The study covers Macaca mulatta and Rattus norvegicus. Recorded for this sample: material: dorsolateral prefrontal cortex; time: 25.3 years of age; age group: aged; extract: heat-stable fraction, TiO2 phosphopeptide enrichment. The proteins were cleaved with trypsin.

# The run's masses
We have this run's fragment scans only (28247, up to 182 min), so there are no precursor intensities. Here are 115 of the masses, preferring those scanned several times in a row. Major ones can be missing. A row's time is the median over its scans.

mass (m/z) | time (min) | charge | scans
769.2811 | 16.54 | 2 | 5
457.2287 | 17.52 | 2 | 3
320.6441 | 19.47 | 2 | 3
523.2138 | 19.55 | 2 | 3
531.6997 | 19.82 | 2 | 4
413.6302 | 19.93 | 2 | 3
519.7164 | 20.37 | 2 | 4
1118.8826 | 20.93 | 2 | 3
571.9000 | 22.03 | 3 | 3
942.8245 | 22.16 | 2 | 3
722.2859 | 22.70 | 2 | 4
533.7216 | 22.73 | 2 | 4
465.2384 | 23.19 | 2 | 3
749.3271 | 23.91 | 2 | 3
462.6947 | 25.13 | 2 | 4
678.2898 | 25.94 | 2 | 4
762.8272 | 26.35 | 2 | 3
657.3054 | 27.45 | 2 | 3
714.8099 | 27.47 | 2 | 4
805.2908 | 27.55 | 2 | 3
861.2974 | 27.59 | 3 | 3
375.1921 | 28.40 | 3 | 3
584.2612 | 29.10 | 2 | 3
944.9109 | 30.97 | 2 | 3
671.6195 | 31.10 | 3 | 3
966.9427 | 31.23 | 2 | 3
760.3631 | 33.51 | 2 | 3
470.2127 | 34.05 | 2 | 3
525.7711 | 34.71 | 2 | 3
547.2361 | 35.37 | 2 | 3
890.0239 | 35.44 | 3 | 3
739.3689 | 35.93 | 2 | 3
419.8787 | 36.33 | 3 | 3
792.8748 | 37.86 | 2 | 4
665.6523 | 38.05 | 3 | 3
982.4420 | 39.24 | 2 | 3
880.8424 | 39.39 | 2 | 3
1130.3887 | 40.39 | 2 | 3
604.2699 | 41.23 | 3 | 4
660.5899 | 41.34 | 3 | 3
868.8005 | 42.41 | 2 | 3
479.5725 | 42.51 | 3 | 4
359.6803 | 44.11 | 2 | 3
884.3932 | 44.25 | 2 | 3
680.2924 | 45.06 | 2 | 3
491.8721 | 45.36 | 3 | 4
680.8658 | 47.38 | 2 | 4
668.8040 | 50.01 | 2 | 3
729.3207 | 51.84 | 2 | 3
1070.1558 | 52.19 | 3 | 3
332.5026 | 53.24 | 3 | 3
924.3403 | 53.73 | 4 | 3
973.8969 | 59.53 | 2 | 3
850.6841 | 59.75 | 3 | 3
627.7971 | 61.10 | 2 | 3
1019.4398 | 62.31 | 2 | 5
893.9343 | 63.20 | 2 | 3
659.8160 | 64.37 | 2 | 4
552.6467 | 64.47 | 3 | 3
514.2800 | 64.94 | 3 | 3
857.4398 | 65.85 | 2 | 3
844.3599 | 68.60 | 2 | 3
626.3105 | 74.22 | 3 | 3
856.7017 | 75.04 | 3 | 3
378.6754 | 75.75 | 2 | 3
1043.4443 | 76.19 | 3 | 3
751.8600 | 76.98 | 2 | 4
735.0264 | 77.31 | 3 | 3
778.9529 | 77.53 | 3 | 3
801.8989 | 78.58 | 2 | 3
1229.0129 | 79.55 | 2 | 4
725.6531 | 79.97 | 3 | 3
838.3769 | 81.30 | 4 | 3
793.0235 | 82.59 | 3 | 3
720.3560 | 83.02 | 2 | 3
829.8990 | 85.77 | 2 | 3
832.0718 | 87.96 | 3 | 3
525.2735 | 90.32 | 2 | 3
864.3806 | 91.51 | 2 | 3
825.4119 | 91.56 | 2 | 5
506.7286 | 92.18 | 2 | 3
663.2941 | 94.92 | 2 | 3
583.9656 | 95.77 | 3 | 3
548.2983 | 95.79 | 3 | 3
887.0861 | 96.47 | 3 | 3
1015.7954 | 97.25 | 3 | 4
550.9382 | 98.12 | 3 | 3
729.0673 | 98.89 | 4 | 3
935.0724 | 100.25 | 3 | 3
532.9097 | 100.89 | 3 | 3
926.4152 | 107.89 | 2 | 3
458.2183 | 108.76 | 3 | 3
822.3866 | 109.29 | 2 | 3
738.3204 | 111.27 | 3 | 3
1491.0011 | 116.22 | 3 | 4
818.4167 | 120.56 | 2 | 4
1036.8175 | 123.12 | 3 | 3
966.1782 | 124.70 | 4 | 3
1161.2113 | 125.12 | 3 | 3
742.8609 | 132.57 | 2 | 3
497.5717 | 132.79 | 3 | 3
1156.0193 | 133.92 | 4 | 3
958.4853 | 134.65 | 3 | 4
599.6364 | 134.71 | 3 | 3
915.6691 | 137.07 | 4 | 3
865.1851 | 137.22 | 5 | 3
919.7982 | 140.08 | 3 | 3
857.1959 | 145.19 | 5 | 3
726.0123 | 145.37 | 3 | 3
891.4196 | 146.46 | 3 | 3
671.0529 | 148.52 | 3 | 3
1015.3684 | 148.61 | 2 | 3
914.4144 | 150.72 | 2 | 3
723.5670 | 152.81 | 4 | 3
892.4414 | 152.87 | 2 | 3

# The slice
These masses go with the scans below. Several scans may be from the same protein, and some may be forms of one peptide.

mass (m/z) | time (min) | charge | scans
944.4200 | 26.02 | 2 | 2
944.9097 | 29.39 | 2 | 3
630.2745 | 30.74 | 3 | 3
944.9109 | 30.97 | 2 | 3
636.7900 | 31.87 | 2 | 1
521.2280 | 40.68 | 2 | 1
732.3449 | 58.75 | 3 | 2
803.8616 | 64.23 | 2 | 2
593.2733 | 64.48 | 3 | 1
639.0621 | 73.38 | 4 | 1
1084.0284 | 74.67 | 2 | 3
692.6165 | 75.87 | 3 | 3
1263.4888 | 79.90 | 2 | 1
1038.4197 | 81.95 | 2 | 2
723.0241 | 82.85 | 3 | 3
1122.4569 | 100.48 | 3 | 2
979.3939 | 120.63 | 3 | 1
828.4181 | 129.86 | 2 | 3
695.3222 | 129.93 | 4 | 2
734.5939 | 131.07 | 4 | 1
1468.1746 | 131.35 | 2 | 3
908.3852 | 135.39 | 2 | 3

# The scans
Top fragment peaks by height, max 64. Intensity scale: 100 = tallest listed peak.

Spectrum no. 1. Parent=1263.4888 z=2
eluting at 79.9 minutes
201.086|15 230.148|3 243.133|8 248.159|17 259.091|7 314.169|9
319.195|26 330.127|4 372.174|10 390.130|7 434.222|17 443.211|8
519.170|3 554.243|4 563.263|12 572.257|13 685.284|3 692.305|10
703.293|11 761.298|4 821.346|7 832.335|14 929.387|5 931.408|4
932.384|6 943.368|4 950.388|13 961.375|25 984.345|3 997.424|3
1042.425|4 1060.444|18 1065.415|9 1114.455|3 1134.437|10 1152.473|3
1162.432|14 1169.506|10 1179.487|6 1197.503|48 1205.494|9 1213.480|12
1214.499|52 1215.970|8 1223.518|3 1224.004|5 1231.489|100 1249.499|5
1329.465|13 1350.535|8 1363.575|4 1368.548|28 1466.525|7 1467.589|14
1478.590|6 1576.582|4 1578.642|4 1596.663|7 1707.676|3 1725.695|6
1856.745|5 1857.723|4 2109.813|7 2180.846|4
Assigned peaks:
248.159  y2
319.195  y3
434.222  y4
563.263  y5
692.305  y6
821.346  y7
950.388  y8
1065.415  y9
1329.465  y11
1466.525  y12
201.086  b2
314.169  b3
443.211  b4
572.257  b5
703.293  b6
832.335  b7
961.375  b8
1060.444  b9
1197.503  b10
1576.582  b13
230.148  y2-H2O
932.384  y8-H2O
1134.437  y10-H3PO4
1231.489  y11-H3PO4
1368.548  y12-H3PO4
1596.663  y14-H3PO4
1725.695  y15-H3PO4
1856.745  y16-H3PO4
1114.455  y19-H3PO4++
554.243  b5-H2O
685.284  b6-H2O
943.368  b8-H2O
1042.425  b9-H2O
1179.487  b10-H2O
1363.575  b12-H3PO4
1478.590  b13-H3PO4
2180.846  b19-H3PO4
1169.506  a10
1214.499  precursor-H3PO4++
243.133  int. EL
259.091  int. EE
372.174  int. ELE
390.130  int. EEM
519.170  int. EEME
Suggested sequence: AELEEMEEVHPS[+79.9663]DEEEEDATK (prob. 0.99)
From: Microtubule associated protein 1A (EGK_17426, G7MX09)

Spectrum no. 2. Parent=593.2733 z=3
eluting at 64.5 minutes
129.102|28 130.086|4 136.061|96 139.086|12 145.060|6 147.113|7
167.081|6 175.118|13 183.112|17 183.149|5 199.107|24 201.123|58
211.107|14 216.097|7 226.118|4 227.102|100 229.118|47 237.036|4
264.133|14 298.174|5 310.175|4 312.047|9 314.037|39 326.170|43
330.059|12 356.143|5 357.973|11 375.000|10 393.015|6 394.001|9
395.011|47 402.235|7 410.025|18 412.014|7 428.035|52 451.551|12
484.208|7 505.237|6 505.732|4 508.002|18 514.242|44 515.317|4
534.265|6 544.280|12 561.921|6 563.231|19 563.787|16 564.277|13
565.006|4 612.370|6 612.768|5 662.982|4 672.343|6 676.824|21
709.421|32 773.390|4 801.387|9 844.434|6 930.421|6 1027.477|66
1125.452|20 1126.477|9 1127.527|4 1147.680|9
Assigned peaks:
175.118  y1
1125.452  y9
563.231  y9++
612.768  y10++
484.208  y12+++
229.118  b2
544.280  y5-H3PO4
672.343  y6-H3PO4
801.387  y7-H3PO4
930.421  y8-H3PO4
1027.477  y9-H3PO4
514.242  y9-H3PO4++
676.824  y12-H3PO4++
211.107  b2-H2O
310.175  b3-H2O
201.123  a2
326.170  int. VPE
356.143  int. PEE
Suggested sequence: EVVPEVPEEQGS[+79.9663]KDR (prob. 0.99)
From: Microtubule associated protein 1A (EGK_17426, G7MX09)

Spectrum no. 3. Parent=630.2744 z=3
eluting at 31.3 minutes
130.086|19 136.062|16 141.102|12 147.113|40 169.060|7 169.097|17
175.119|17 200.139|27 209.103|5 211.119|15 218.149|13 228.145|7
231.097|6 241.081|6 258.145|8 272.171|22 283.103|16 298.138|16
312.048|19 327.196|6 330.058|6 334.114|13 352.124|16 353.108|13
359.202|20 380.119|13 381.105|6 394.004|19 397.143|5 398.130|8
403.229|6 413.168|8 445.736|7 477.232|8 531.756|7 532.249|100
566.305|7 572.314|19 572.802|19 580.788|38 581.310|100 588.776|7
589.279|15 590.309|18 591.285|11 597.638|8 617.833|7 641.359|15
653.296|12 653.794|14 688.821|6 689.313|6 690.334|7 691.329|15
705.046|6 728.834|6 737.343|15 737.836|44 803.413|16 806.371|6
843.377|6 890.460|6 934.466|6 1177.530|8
Assigned peaks:
147.113  y1
691.329  y6
890.460  y8
445.736  y8++
531.756  y10++
1177.530  y11
589.279  y11++
653.794  y12++
689.313  y13++
737.836  y14++
130.086  y1-NH3
258.145  y2-H2O
728.834  y14-H2O++
843.377  y16-NH3++
169.060  b2-H2O
283.103  b3-H2O
397.143  b4-H2O
398.130  b4-NH3
298.138  int. PAE
413.168  int. PAED
Suggested sequence: DANNPAEDGDAKTDQAQ[+0.9840]K (prob. 0.55); else DANNPAEDGDAKTDQ[+0.9840]AQK (prob. 0.30)
Too few site-determining ions to place the modification firmly.
From: Non-histone chromosomal protein HMG-17 (Hmgn2, P18437, Rattus norvegicus)

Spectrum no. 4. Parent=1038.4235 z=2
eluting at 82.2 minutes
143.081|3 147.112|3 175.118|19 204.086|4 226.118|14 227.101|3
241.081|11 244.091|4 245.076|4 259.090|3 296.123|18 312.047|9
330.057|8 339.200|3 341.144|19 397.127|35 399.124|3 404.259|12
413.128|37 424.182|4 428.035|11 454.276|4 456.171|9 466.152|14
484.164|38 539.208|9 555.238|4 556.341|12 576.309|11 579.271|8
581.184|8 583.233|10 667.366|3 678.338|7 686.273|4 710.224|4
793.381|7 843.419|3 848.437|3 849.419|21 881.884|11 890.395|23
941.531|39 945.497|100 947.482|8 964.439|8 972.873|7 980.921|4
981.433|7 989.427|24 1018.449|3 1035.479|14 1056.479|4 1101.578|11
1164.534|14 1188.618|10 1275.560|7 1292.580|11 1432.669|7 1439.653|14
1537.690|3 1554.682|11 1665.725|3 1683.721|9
Assigned peaks:
175.118  y1
404.259  y3
576.309  y5
849.419  y7
964.439  y8
1035.479  y9
1164.534  y10
1292.580  y11
1439.653  y12
1554.682  y13
890.395  y15++
1018.449  y9-NH3
1275.560  y11-NH3
1665.725  y14-NH3
881.884  y15-NH3++
296.123  b3-H3PO4
424.182  b4-H3PO4
539.208  b5-H3PO4
686.273  b6-H3PO4
989.427  precursor-H3PO4++
341.144  int. PQD
Suggested sequence: S[+79.9663]EPQDFQEADSWGDTKR (prob. 0.99)
From: Microtubule associated protein 1A (EGK_17426, G7MX09)

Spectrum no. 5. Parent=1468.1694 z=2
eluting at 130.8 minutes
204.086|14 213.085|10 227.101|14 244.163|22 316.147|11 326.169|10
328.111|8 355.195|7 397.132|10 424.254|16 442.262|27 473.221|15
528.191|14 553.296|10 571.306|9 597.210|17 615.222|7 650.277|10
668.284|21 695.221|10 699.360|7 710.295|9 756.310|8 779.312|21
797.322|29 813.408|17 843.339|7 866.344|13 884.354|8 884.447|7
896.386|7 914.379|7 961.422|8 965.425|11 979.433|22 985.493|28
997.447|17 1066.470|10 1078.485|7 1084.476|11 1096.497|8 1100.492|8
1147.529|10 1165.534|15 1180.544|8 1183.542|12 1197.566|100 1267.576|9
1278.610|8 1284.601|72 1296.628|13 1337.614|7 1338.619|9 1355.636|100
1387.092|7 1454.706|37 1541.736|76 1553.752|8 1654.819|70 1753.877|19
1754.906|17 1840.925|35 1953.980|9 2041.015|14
Assigned peaks:
244.163  y2
442.262  y4
571.306  y5
699.360  y6
813.408  y7
884.447  y8
985.493  y9
1197.566  y11
1284.601  y12
1355.636  y13
1454.706  y14
1541.736  y15
1654.819  y16
1753.877  y17
1840.925  y18
1953.980  y19
2041.015  y20
695.221  b6
424.254  y4-H2O
553.296  y5-H2O
1180.544  y11-NH3
1267.576  y12-NH3
1337.614  y13-H2O
1338.619  y13-NH3
668.284  b7-H3PO4
797.322  b8-H3PO4
884.354  b9-H3PO4
997.447  b10-H3PO4
1084.476  b11-H3PO4
1183.542  b12-H3PO4
1296.628  b13-H3PO4
1553.752  b16-H3PO4
213.085  int. PD
227.101  int. EP
328.111  int. PDD
355.195  int. VASP
528.191  int. PDDAE
615.222  int. PDDAES
Suggested sequence: SLS[+79.9663]PDDAESLSVLSVASPDTANQEPTPK (prob. 0.70); else S[+79.9663]LSPDDAESLSVLSVASPDTANQEPTPK (prob. 0.20)
Too few site-determining ions to place the modification firmly.
From: Microtubule associated protein 1A (EGK_17426, G7MX09)

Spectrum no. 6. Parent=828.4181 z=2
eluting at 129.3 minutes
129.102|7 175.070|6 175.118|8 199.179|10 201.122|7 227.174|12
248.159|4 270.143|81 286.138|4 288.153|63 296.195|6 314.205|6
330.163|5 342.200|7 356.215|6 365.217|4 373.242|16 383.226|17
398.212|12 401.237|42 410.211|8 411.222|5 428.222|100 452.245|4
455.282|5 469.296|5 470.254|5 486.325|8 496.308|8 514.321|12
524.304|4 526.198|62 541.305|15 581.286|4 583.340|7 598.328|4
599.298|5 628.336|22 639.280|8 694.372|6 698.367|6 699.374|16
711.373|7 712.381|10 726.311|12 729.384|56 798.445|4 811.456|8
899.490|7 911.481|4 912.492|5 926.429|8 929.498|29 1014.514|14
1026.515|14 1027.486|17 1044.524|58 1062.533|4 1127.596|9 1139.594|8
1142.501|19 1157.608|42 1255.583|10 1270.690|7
Assigned peaks:
175.118  y1
526.198  y4
639.280  y5
726.311  y6
926.429  y8
1142.501  y10
1255.583  y11
175.070  b2
288.153  b3
401.237  b4
514.321  b5
428.222  y4-H3PO4
541.305  y5-H3PO4
628.336  y6-H3PO4
729.384  y7-H3PO4
929.498  y9-H3PO4
1044.524  y10-H3PO4
1157.608  y11-H3PO4
1270.690  y12-H3PO4
270.143  b3-H2O
383.226  b4-H2O
496.308  b5-H2O
712.381  b7-H2O
811.456  b8-H2O
912.492  b9-H2O
373.242  a4
486.325  a5
199.179  int. LL-CO
201.122  int. SL
227.174  int. LL
296.195  int. SLL-H2O
314.205  int. SLL
330.163  int. LDT
342.200  int. LLD
455.282  int. LLLD
Suggested sequence: SSLLLDTVTSIPSS[+79.9663]R (prob. 0.65); else SSLLLDTVTSIPS[+79.9663]SR (prob. 0.35)
Too few site-determining ions to place the modification firmly.
From: Microtubule associated protein 1A (EGK_17426, G7MX09)

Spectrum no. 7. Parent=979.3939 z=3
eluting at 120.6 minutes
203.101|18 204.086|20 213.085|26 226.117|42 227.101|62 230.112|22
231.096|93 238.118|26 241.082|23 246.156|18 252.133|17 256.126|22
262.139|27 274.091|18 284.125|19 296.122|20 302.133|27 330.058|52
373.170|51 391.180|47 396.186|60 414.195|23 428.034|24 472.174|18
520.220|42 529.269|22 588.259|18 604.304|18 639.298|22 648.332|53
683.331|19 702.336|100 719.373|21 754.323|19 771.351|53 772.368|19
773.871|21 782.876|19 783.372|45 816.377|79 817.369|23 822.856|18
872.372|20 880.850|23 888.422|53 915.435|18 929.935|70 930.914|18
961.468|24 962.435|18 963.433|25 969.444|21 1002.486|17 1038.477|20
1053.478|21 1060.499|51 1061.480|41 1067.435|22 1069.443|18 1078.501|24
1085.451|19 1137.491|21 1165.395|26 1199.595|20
Assigned peaks:
262.139  y2
391.180  y3
520.220  y4
1165.395  y9
231.096  b2
302.133  b3
588.259  b6
816.377  b8
1078.501  b10
373.170  y3-H2O
702.336  y6-H3PO4
1067.435  y9-H3PO4
880.850  y16-H3PO4++
213.085  b2-H2O
284.125  b3-H2O
683.331  b7-H2O
1060.499  b10-H2O
1061.480  b10-NH3
203.101  a2
230.112  int. AGT
238.118  int. PSA-H2O
256.126  int. PSA
414.195  int. QGLD
Suggested sequence: TEATQGLDYVPSAGTIS[+79.9663]PTS[+79.9663]S[+79.9663]LEEDK (prob. 0.35); else TEATQGLDYVPSAGTIS[+79.9663]PT[+79.9663]SS[+79.9663]LEEDK (prob. 0.15); else TEATQGLDYVPSAGTIS[+79.9663]PT[+79.9663]S[+79.9663]SLEEDK (prob. 0.10)
Too few site-determining ions to place the modification firmly.
From: Microtubule associated protein 1A (EGK_17426, G7MX09), if the peptide is right

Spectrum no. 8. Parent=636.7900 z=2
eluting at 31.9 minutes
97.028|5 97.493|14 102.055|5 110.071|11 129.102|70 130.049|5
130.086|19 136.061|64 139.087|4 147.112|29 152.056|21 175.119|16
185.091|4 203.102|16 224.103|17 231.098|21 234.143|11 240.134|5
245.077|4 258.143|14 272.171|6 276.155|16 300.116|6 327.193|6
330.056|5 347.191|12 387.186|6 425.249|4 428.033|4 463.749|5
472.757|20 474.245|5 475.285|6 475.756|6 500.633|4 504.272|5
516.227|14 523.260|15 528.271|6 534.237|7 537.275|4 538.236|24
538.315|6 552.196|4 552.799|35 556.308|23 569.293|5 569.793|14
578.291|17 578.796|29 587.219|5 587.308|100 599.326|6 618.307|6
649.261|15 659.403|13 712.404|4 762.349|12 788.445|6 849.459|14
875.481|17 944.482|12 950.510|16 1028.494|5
Assigned peaks:
147.112  y1
276.155  y2
347.191  y3
475.285  y4
659.403  y6
788.445  y7
875.481  y8
231.098  b2
129.102  y1-H2O
130.086  y1-NH3
258.143  y2-H2O
472.757  y9-H3PO4++
537.275  y10-H3PO4++
300.116  b3-H3PO4
1028.494  b10-H3PO4
203.102  a2
102.055  immonium E
Suggested sequence: TES[+79.9663]SEALKAEK (prob. 0.98)
From: Microtubule associated protein 1A (EGK_17426, G7MX09)

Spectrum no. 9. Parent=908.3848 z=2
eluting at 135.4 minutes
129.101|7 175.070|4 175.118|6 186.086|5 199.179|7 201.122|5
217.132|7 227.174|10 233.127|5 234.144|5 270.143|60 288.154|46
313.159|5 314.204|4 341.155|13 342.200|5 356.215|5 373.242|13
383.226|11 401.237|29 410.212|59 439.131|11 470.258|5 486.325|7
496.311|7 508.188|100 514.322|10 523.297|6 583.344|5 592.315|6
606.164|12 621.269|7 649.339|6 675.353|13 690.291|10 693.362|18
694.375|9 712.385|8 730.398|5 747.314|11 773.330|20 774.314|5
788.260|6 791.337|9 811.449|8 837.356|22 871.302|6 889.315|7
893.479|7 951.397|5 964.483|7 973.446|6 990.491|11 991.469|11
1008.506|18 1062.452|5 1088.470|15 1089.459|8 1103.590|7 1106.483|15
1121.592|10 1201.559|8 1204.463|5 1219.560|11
Assigned peaks:
175.118  y1
606.164  y4
175.070  b2
288.154  b3
401.237  b4
514.322  b5
730.398  b7
508.188  y4-H3PO4
621.269  y5-H3PO4
788.260  y6-H3PO4
889.315  y7-H3PO4
1204.463  y10-H3PO4
270.143  b3-H2O
383.226  b4-H2O
496.311  b5-H2O
712.385  b7-H2O
811.449  b8-H2O
373.242  a4
486.325  a5
199.179  int. LL-CO
201.122  int. SL
227.174  int. LL
314.204  int. SLL
342.200  int. LLD
Suggested sequence: SSLLLDTVTS[+79.9663]IPS[+79.9663]S[+79.9663]R (prob. 0.80); else SSLLLDTVT[+79.9663]SIPS[+79.9663]S[+79.9663]R (prob. 0.15)
Too few site-determining ions to place the modification firmly.
From: Microtubule associated protein 1A (EGK_17426, G7MX09)

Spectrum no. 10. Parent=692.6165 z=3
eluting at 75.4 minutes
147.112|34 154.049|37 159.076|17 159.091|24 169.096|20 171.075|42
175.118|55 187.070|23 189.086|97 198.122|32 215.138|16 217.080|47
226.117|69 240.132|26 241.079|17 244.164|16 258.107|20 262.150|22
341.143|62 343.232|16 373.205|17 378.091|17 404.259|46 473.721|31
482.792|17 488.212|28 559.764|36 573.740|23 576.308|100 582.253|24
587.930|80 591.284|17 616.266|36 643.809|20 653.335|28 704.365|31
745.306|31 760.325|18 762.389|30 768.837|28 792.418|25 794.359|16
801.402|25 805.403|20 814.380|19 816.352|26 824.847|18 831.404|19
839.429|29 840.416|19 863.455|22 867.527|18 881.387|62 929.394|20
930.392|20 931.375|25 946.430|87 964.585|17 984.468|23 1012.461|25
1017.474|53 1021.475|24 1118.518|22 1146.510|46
The same neutral mass as scan 4, in a different charge state, but 7 min earlier. A modification may sit on another residue here, which would move the fragments between the two sites. Shared peaks include scan 4's y1, y3 and y5.
Assigned peaks:
175.118  y1
404.259  y3
576.308  y5
762.389  y6
929.394  y7
760.325  y12++
930.392  y15++
217.080  b2
831.404  y7-H3PO4
946.430  y8-H3PO4
473.721  y8-H3PO4++
1017.474  y9-H3PO4
1146.510  y10-H3PO4
768.837  y13-H3PO4++
881.387  y15-H3PO4++
189.086  a2
341.143  int. PQD
488.212  int. PQDF
159.091  immonium W
Suggested sequence: SEPQDFQEADS[+79.9663]WGDTKR (prob. 0.99)
From: Microtubule associated protein 1A (EGK_17426, G7MX09)

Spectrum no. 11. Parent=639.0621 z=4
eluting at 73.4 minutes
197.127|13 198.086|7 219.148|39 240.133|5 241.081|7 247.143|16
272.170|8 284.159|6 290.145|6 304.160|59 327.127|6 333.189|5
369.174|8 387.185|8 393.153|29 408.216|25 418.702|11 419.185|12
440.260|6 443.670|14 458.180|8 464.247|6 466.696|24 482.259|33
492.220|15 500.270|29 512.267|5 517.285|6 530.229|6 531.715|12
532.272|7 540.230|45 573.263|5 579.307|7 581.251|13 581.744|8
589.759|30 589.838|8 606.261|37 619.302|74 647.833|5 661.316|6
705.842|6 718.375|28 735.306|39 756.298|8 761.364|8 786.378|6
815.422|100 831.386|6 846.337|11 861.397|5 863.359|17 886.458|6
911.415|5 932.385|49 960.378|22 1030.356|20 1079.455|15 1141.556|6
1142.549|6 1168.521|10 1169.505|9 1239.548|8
Assigned peaks:
304.160  y2
419.185  y3
532.272  y4
619.302  y5
718.375  y6
815.422  y7
408.216  y7++
886.458  y8
387.185  b3
500.270  b4
705.842  b12++
241.081  b2-H2O
369.174  b3-H2O
482.259  b4-H2O
579.307  b5-H2O
661.316  b11-H2O++
761.364  b13-NH3++
861.397  b15-NH3++
284.159  int. PVS
512.267  int. PVSID
Suggested sequence: EEKLPPPRS[+79.9663]PQAQEAPVSIDER (prob. 0.90)
From: Microtubule associated protein 1A (EGK_17426, G7MX09)

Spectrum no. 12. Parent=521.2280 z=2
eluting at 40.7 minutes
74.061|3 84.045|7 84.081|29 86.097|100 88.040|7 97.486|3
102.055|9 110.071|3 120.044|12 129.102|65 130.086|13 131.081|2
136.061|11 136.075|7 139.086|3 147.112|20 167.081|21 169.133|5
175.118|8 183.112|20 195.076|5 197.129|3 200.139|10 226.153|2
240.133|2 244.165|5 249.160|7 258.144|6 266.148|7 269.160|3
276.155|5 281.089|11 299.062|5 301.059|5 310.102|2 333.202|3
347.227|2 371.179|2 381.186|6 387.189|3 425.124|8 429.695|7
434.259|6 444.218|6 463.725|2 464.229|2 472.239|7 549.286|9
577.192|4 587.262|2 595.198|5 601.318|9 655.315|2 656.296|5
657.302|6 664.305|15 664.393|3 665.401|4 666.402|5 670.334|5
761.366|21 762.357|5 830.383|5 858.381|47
Assigned peaks:
147.112  y1
347.227  y3
434.259  y4
549.286  y5
761.366  y7
381.186  y7++
281.089  b2
129.102  y1-H2O
130.086  y1-NH3
830.383  y8-H3PO4
183.112  b2-H3PO4
472.239  precursor-H3PO4++
74.061  immonium T
84.081  immonium K-NH3
86.097  immonium L/I
88.040  immonium D
Suggested sequence: LS[+79.9663]PDDSTVK (prob. 0.99)
From: Microtubule associated protein 1A (EGK_17426, G7MX09)

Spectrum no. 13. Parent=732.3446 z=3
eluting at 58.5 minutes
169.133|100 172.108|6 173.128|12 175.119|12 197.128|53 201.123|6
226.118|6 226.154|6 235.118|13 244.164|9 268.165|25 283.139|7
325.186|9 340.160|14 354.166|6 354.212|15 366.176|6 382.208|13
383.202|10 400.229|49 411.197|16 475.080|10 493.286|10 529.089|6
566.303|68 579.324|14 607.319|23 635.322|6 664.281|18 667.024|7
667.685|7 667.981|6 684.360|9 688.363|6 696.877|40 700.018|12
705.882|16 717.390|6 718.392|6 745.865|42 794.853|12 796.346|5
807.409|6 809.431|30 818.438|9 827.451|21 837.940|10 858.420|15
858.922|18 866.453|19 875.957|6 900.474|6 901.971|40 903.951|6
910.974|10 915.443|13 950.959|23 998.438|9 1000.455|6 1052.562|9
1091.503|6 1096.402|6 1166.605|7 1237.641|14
Assigned peaks: -
Suggested sequence: unidentified

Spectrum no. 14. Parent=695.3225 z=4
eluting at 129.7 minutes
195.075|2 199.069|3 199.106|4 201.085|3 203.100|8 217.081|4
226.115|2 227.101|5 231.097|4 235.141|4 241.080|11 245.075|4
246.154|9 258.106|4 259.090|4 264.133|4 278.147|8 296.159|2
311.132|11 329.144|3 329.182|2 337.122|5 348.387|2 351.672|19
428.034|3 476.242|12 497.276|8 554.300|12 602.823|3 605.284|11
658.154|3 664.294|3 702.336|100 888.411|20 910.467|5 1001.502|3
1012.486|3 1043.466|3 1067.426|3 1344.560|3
Assigned peaks:
246.154  y2
476.242  y4
605.284  y5
702.336  y6
351.672  y6++
888.411  y7
1001.502  y8
201.085  b2
329.144  b3
311.132  b3-H2O
199.106  int. PT
203.100  int. ET-CO
227.101  int. PE
231.097  int. ET
278.147  int. PPT-H2O
296.159  int. PPT
Suggested sequence: EAQSPS[+79.9663]PPHPVSMGPPTLWPETEAR (prob. 0.45); else EAQS[+79.9663]PSPPHPVSMGPPTLWPETEAR (prob. 0.30); else EAQSPSPPHPVS[+79.9663]MGPPTLWPETEAR (prob. 0.10)
Too few site-determining ions to place the modification firmly.
From: a variant or close relative of Microtubule associated protein 1A (EGK_17426, G7MX09)

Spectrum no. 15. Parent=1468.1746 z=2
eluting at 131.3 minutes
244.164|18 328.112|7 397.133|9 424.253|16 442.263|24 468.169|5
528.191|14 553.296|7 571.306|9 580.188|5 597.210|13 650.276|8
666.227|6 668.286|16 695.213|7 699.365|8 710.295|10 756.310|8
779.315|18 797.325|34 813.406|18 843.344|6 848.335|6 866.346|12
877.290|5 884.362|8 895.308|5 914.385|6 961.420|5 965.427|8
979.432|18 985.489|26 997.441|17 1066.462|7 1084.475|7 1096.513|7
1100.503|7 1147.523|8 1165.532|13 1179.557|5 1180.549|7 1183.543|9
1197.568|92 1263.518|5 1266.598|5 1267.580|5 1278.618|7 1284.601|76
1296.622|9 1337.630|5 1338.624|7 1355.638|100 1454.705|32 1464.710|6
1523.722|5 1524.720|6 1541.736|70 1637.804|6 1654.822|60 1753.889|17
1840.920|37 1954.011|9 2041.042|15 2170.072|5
Assigned peaks:
244.164  y2
442.263  y4
571.306  y5
699.365  y6
813.406  y7
985.489  y9
1197.568  y11
1284.601  y12
1355.638  y13
1454.705  y14
1541.736  y15
1654.822  y16
1753.889  y17
1840.920  y18
1954.011  y19
2041.042  y20
2170.072  y21
895.308  b8
424.253  y4-H2O
553.296  y5-H2O
1179.557  y11-H2O
1180.549  y11-NH3
1266.598  y12-H2O
1267.580  y12-NH3
1337.630  y13-H2O
1523.722  y15-H2O
1524.720  y15-NH3
1637.804  y16-NH3
668.286  b7-H3PO4
797.325  b8-H3PO4
877.290  b8-H2O
884.362  b9-H3PO4
997.441  b10-H3PO4
1084.475  b11-H3PO4
1183.543  b12-H3PO4
1263.518  b12-H2O
1296.622  b13-H3PO4
328.112  int. PDD
528.191  int. PDDAE
1338.624  y13-H2O isotope
Suggested sequence: SLS[+79.9663]PDDAESLSVLSVASPDTANQEPTPK (prob. 0.95); else S[+79.9663]LSPDDAESLSVLSVASPDTANQEPTPK (prob. 0.05)
Too few site-determining ions to place the modification firmly.
From: Microtubule associated protein 1A (EGK_17426, G7MX09)

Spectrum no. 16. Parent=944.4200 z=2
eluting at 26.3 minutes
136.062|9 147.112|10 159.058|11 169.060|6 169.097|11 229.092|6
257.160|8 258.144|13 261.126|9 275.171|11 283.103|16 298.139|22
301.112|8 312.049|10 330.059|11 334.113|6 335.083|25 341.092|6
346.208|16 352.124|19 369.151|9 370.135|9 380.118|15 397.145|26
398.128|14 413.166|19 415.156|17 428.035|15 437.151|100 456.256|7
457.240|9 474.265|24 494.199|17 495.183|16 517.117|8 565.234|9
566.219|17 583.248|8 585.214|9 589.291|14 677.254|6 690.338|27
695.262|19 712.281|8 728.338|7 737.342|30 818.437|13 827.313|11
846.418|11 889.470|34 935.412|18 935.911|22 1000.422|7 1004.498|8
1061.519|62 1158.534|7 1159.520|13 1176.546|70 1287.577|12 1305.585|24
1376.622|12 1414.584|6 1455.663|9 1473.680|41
Assigned peaks:
147.112  y1
275.171  y2
346.208  y3
474.265  y4
589.291  y5
690.338  y6
818.437  y7
889.470  y8
1004.498  y9
1061.519  y10
1176.546  y11
1305.585  y12
1376.622  y13
1473.680  y14
737.342  y14++
301.112  b3
415.156  b4
583.248  b6
712.281  b7
827.313  b8
257.160  y2-H2O
258.144  y2-NH3
456.256  y4-H2O
457.240  y4-NH3
1158.534  y11-H2O
1159.520  y11-NH3
1287.577  y12-H2O
1455.663  y14-H2O
728.338  y14-H2O++
169.060  b2-H2O
283.103  b3-H2O
397.145  b4-H2O
398.128  b4-NH3
494.199  b5-H2O
495.183  b5-NH3
565.234  b6-H2O
566.219  b6-NH3
695.262  b7-NH3
935.412  precursor-H2O++
935.911  precursor-NH3++
169.097  int. PA
229.092  int. NN
298.139  int. PAE
413.166  int. PAED
585.214  int. PAEDGD
Suggested sequence: DANNPAEDGDAKTDQAQK (prob. 0.99)
From: Non-histone chromosomal protein HMG-17 (Hmgn2, P18437, Rattus norvegicus)

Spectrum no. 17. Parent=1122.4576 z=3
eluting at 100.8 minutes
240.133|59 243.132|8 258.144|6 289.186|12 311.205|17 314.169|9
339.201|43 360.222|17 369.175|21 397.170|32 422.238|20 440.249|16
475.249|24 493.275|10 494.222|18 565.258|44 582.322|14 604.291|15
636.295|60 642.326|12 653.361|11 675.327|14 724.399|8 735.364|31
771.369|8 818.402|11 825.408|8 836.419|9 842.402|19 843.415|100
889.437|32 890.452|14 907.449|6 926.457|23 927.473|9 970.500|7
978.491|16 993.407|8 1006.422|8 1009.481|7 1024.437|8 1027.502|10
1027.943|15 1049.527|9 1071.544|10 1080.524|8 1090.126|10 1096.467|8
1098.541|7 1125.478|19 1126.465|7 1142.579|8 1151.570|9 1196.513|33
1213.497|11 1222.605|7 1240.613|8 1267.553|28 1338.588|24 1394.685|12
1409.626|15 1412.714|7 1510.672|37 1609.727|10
Assigned peaks:
642.326  y5
771.369  y6
842.402  y7
970.500  y8
1071.544  y9
1142.579  y10
314.169  b3
1213.497  b10
258.144  y2-NH3
1027.943  y18-H3PO4++
1096.467  y19-H3PO4++
Suggested sequence: AELEEM[+15.9949]EEVHPS[+79.9663]DEEEEDATKAEGFYQK (prob. 0.90)
From: Microtubule associated protein 1A (EGK_17426, G7MX09)

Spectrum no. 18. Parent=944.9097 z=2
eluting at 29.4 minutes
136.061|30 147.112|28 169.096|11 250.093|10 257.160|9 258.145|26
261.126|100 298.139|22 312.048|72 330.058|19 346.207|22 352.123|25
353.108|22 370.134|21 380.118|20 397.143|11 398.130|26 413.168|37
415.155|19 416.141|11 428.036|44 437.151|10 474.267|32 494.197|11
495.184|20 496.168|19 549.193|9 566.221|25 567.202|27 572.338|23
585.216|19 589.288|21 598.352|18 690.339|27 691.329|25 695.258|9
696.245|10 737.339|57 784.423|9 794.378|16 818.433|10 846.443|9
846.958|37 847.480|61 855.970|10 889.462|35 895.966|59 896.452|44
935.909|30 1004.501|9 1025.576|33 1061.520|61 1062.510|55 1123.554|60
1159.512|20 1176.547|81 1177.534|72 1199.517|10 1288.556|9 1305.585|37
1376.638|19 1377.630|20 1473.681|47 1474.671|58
Compared with scan 16, this peptide measures about 0.98 Da heavier. Recurring here: that scan's y8, y9, y10, y11, y12, y13, y14 and y14++. Shifted by that mass: that scan's b4 to 416.141.
Assigned peaks:
147.112  y1
346.207  y3
474.267  y4
589.288  y5
690.339  y6
818.433  y7
889.462  y8
1004.501  y9
1061.520  y10
1176.547  y11
1305.585  y12
1376.638  y13
1473.681  y14
737.339  y14++
416.141  b4
257.160  y2-H2O
258.145  y2-NH3
1159.512  y11-NH3
1288.556  y12-NH3
398.130  b4-H2O
495.184  b5-H2O
496.168  b5-NH3
566.221  b6-H2O
567.202  b6-NH3
695.258  b7-H2O
696.245  b7-NH3
935.909  precursor-H2O++
298.139  int. PAE
413.168  int. N[+0.9840]PAE
585.216  int. PAEDGD
1377.630  y13 isotope
Suggested sequence: DANN[+0.9840]PAEDGDAKTDQAQK (prob. 0.50); else DAN[+0.9840]NPAEDGDAKTDQAQK (prob. 0.35); else DANNPAEDGDAKTDQAQK as its M+1 isotope (prob. 0.10)
From: Non-histone chromosomal protein HMG-17 (Hmgn2, P18437, Rattus norvegicus)

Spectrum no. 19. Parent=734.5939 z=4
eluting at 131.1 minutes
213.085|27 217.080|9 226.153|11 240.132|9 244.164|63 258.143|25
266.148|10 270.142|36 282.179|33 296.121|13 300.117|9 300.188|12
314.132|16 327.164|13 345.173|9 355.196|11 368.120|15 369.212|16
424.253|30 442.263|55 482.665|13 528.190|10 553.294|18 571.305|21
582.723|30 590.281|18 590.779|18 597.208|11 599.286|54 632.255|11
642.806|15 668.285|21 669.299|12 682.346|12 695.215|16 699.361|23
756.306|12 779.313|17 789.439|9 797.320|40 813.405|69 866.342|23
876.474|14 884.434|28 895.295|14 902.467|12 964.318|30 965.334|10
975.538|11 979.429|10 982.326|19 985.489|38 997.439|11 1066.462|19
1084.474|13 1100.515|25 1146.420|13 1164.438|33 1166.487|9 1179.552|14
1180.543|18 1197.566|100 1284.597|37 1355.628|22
Same neutral mass as scan 15, in a different charge state and at about the same time. Shared peaks include that scan's y4, y5, y6, y7, y9, y11, y12 and y13.
Assigned peaks:
244.164  y2
442.263  y4
571.305  y5
699.361  y6
813.405  y7
884.434  y8
985.489  y9
1100.515  y10
1197.566  y11
599.286  y11++
1284.597  y12
642.806  y12++
1355.628  y13
368.120  b3
695.215  b6
895.295  b8
982.326  b9
226.153  y2-H2O
424.253  y4-H2O
553.294  y5-H2O
1179.552  y11-H2O
1180.543  y11-NH3
590.281  y11-H2O++
590.779  y11-NH3++
270.142  b3-H3PO4
668.285  b7-H3PO4
797.320  b8-H3PO4
964.318  b9-H2O
997.439  b10-H3PO4
1084.474  b11-H3PO4
1164.438  b11-H2O
213.085  int. PD
217.080  int. ES
240.132  int. SVA-H2O
258.143  int. SVA
282.179  int. LSV-H2O
296.121  int. PDT-H2O
300.117  int. SPD
300.188  int. LSV
314.132  int. PDT
345.173  int. SVAS
355.196  int. VASP
528.190  int. PDDAE
Suggested sequence: SLS[+79.9663]PDDAESLSVLSVASPDTANQEPTPK (prob. 0.85); else S[+79.9663]LSPDDAESLSVLSVASPDTANQEPTPK (prob. 0.10)
Too few site-determining ions to place the modification firmly.
From: Microtubule associated protein 1A (EGK_17426, G7MX09)

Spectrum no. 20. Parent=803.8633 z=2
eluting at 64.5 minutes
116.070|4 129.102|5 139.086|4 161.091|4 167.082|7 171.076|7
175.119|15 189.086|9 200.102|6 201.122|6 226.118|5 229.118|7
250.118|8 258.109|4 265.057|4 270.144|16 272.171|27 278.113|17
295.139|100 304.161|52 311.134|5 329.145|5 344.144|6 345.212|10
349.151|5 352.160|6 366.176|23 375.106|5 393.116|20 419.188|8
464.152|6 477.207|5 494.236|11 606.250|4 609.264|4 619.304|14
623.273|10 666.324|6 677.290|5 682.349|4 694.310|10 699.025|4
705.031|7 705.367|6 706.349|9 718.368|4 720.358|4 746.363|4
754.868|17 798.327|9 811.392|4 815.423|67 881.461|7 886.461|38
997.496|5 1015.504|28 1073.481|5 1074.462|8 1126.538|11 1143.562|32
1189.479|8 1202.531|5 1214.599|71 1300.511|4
Relative to scan 11, the neutral mass is about 946.51 Da lighter. Shared peaks include that scan's y2, y3, y5, y6, y7 and y8.
Assigned peaks:
175.119  y1
304.161  y2
419.188  y3
619.304  y5
718.368  y6
815.423  y7
886.461  y8
1015.504  y9
1143.562  y10
1214.599  y11
720.358  y13++
265.057  b2
393.116  b3
464.152  b4
997.496  y9-H2O
1126.538  y10-NH3
167.082  b2-H3PO4
295.139  b3-H3PO4
375.106  b3-H2O
366.176  b4-H3PO4
494.236  b5-H3PO4
623.273  b6-H3PO4
694.310  b7-H3PO4
754.868  precursor-H3PO4++
200.102  int. QA
201.122  int. SI
226.118  int. PQ
229.118  int. ID
258.109  int. QE
311.134  int. AQE-H2O
329.145  int. AQE
Suggested sequence: S[+79.9663]PQAQEAPVSIDER (prob. 0.99)
From: Microtubule associated protein 1A (EGK_17426, G7MX09)

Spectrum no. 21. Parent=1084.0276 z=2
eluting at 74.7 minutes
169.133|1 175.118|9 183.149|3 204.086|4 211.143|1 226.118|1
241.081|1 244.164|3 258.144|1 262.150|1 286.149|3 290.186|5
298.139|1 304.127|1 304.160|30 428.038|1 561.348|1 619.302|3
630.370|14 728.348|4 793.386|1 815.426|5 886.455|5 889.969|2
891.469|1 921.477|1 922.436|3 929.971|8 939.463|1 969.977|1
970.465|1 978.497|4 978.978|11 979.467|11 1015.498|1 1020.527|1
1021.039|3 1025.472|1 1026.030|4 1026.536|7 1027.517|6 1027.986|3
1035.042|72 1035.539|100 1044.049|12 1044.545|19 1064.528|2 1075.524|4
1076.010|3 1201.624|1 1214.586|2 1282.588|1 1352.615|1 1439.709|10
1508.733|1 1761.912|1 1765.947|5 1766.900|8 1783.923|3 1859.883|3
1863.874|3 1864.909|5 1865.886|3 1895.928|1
Relative to scan 11, the neutral mass is about 386.18 Da lighter. Shared peaks include scan 11's y2, y5, y7 and y8.
Assigned peaks:
175.118  y1
304.160  y2
619.302  y5
815.426  y7
886.455  y8
1015.498  y9
1214.586  y11
1439.709  y13
1859.883  y16
978.978  y17++
211.143  b2
561.348  b5
728.348  b6
1352.615  b12
1863.874  b17
286.149  y2-H2O
1508.733  y14-H3PO4
1761.912  y16-H3PO4
929.971  y17-H3PO4++
970.465  y17-NH3++
978.497  y18-H3PO4++
290.186  b3-H2O
630.370  b6-H3PO4
1765.947  b17-H3PO4
183.149  a2
1035.042  precursor-H3PO4++
1075.524  precursor-NH3++
226.118  int. PQ
298.139  int. EAP
1035.539  precursor-H3PO4++ isotope
Suggested sequence: LPPPRS[+79.9663]PQAQEAPVSIDER (prob. 0.99)
From: Microtubule associated protein 1A (EGK_17426, G7MX09)

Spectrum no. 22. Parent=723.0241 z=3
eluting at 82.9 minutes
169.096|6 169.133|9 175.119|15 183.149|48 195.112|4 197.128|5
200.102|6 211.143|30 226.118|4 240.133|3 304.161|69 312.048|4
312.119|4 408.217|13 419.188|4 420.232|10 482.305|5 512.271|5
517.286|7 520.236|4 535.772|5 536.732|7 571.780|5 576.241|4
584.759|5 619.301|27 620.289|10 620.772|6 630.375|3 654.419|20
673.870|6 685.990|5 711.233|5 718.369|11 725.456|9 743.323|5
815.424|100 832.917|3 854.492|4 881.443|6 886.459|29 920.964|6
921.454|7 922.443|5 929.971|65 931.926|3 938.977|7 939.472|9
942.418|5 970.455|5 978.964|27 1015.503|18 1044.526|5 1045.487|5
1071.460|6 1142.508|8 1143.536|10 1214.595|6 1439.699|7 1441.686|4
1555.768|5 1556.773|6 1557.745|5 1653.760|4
Same neutral mass as scan 21, at another charge, but 8 min later. Recurring here: scan 21's y2, y5, y7, y8, y9, y11, y13 and y17++.
Assigned peaks:
175.119  y1
304.161  y2
419.188  y3
619.301  y5
718.369  y6
815.424  y7
408.217  y7++
886.459  y8
1015.503  y9
1214.595  y11
1439.699  y13
978.964  y17++
211.143  b2
832.917  y15-H3PO4++
881.443  y16-H3PO4++
929.971  y17-H3PO4++
970.455  y17-NH3++
630.375  b6-H3PO4
183.149  a2
169.096  int. AP
169.133  int. PV-CO
195.112  int. PP
197.128  int. PV
200.102  int. QA
226.118  int. PQ
512.271  int. PVSID
743.323  int. PPRS[+79.9663]PQ
Suggested sequence: LPPPRS[+79.9663]PQAQEAPVSIDER (prob. 0.99)
From: Microtubule associated protein 1A (EGK_17426, G7MX09)

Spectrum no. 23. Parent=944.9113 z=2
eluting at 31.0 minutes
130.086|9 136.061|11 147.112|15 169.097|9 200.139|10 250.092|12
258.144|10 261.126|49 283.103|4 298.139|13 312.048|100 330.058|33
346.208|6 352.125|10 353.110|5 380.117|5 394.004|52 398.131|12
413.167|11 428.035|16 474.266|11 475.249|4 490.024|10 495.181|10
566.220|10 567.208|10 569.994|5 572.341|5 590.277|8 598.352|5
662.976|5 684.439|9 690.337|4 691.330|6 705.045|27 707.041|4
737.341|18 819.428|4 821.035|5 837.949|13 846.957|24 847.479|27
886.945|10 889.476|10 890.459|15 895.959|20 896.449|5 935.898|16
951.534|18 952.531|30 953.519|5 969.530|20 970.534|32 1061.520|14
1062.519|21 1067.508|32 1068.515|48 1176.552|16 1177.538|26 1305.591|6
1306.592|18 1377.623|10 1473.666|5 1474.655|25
Relative to scan 16, the neutral mass is about 0.98 Da heavier. Recurring here: that scan's y1 and y3. Shifted by that mass: scan 16's y4 to 475.249, y5 to 590.277, y6 to 691.330, y7 to 819.428, y8 to 890.459.
Assigned peaks:
147.112  y1
346.208  y3
475.249  y4
590.277  y5
691.330  y6
819.428  y7
890.459  y8
1062.519  y10
1177.538  y11
1306.592  y12
1377.623  y13
1474.655  y14
130.086  y1-NH3
258.144  y2-NH3
283.103  b3-H2O
398.131  b4-NH3
495.181  b5-NH3
566.220  b6-NH3
935.898  precursor-H2O++
298.139  int. PAE
413.167  int. PAED
Suggested sequence: DANNPAEDGDAKTDQ[+0.9840]AQK (prob. 0.85); else DANNPAEDGDAKTDQAQ[+0.9840]K (prob. 0.10)
Too few site-determining ions to place the modification firmly.
From: Non-histone chromosomal protein HMG-17 (Hmgn2, P18437, Rattus norvegicus)

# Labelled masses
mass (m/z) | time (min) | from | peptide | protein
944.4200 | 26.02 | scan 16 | DANNPAEDGDAKTDQAQK | Hmgn2
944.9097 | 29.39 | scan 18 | DANN[+0.9840]PAEDGDAKTDQAQK (modification uncertain) | Hmgn2
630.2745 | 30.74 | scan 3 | DANNPAEDGDAKTDQAQ[+0.9840]K (site uncertain) | Hmgn2
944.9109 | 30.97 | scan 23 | DANNPAEDGDAKTDQ[+0.9840]AQK (site uncertain) | Hmgn2
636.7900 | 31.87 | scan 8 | TES[+79.9663]SEALKAEK | Microtubule associated protein 1A (G7MX09)
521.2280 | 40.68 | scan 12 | LS[+79.9663]PDDSTVK | Microtubule associated protein 1A (G7MX09)
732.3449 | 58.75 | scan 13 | unknown | -
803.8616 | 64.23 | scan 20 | S[+79.9663]PQAQEAPVSIDER | Microtubule associated protein 1A (G7MX09)
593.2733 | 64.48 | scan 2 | EVVPEVPEEQGS[+79.9663]KDR | Microtubule associated protein 1A (G7MX09)
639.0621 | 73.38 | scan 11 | EEKLPPPRS[+79.9663]PQAQEAPVSIDER | Microtubule associated protein 1A (G7MX09)
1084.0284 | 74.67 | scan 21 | LPPPRS[+79.9663]PQAQEAPVSIDER | Microtubule associated protein 1A (G7MX09)
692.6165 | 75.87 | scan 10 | SEPQDFQEADS[+79.9663]WGDTKR | Microtubule associated protein 1A (G7MX09)
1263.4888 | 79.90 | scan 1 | AELEEMEEVHPS[+79.9663]DEEEEDATK | Microtubule associated protein 1A (G7MX09)
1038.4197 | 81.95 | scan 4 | S[+79.9663]EPQDFQEADSWGDTKR | Microtubule associated protein 1A (G7MX09)
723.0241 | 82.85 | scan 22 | LPPPRS[+79.9663]PQAQEAPVSIDER | Microtubule associated protein 1A (G7MX09)
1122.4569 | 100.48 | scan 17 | AELEEM[+15.9949]EEVHPS[+79.9663]DEEEEDATKAEGFYQK | Microtubule associated protein 1A (G7MX09)
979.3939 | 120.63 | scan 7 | TEATQGLDYVPSAGTIS[+79.9663]PTS[+79.9663]S[+79.9663]LEEDK (only a guess) | Microtubule associated protein 1A (G7MX09), if the peptide is right
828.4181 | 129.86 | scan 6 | SSLLLDTVTSIPSS[+79.9663]R (site uncertain) | Microtubule associated protein 1A (G7MX09)
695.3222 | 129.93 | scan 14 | EAQSPS[+79.9663]PPHPVSMGPPTLWPETEAR (site uncertain) | a variant or close relative of Microtubule associated protein 1A (G7MX09)
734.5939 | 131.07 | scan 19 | SLS[+79.9663]PDDAESLSVLSVASPDTANQEPTPK (site uncertain) | Microtubule associated protein 1A (G7MX09)
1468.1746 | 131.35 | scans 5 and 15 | SLS[+79.9663]PDDAESLSVLSVASPDTANQEPTPK (site uncertain) | Microtubule associated protein 1A (G7MX09)
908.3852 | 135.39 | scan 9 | SSLLLDTVTS[+79.9663]IPS[+79.9663]S[+79.9663]R (site uncertain) | Microtubule associated protein 1A (G7MX09)

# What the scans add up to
- Scans 1, 2, 4, 5, 6, 8, 9, 10, 11, 12, 14, 15, 17, 19, 20, 21 and 22: 12 peptides of Microtubule associated protein 1A (EGK_17426, G7MX09) or of its close relatives. Scan 7 may belong here too.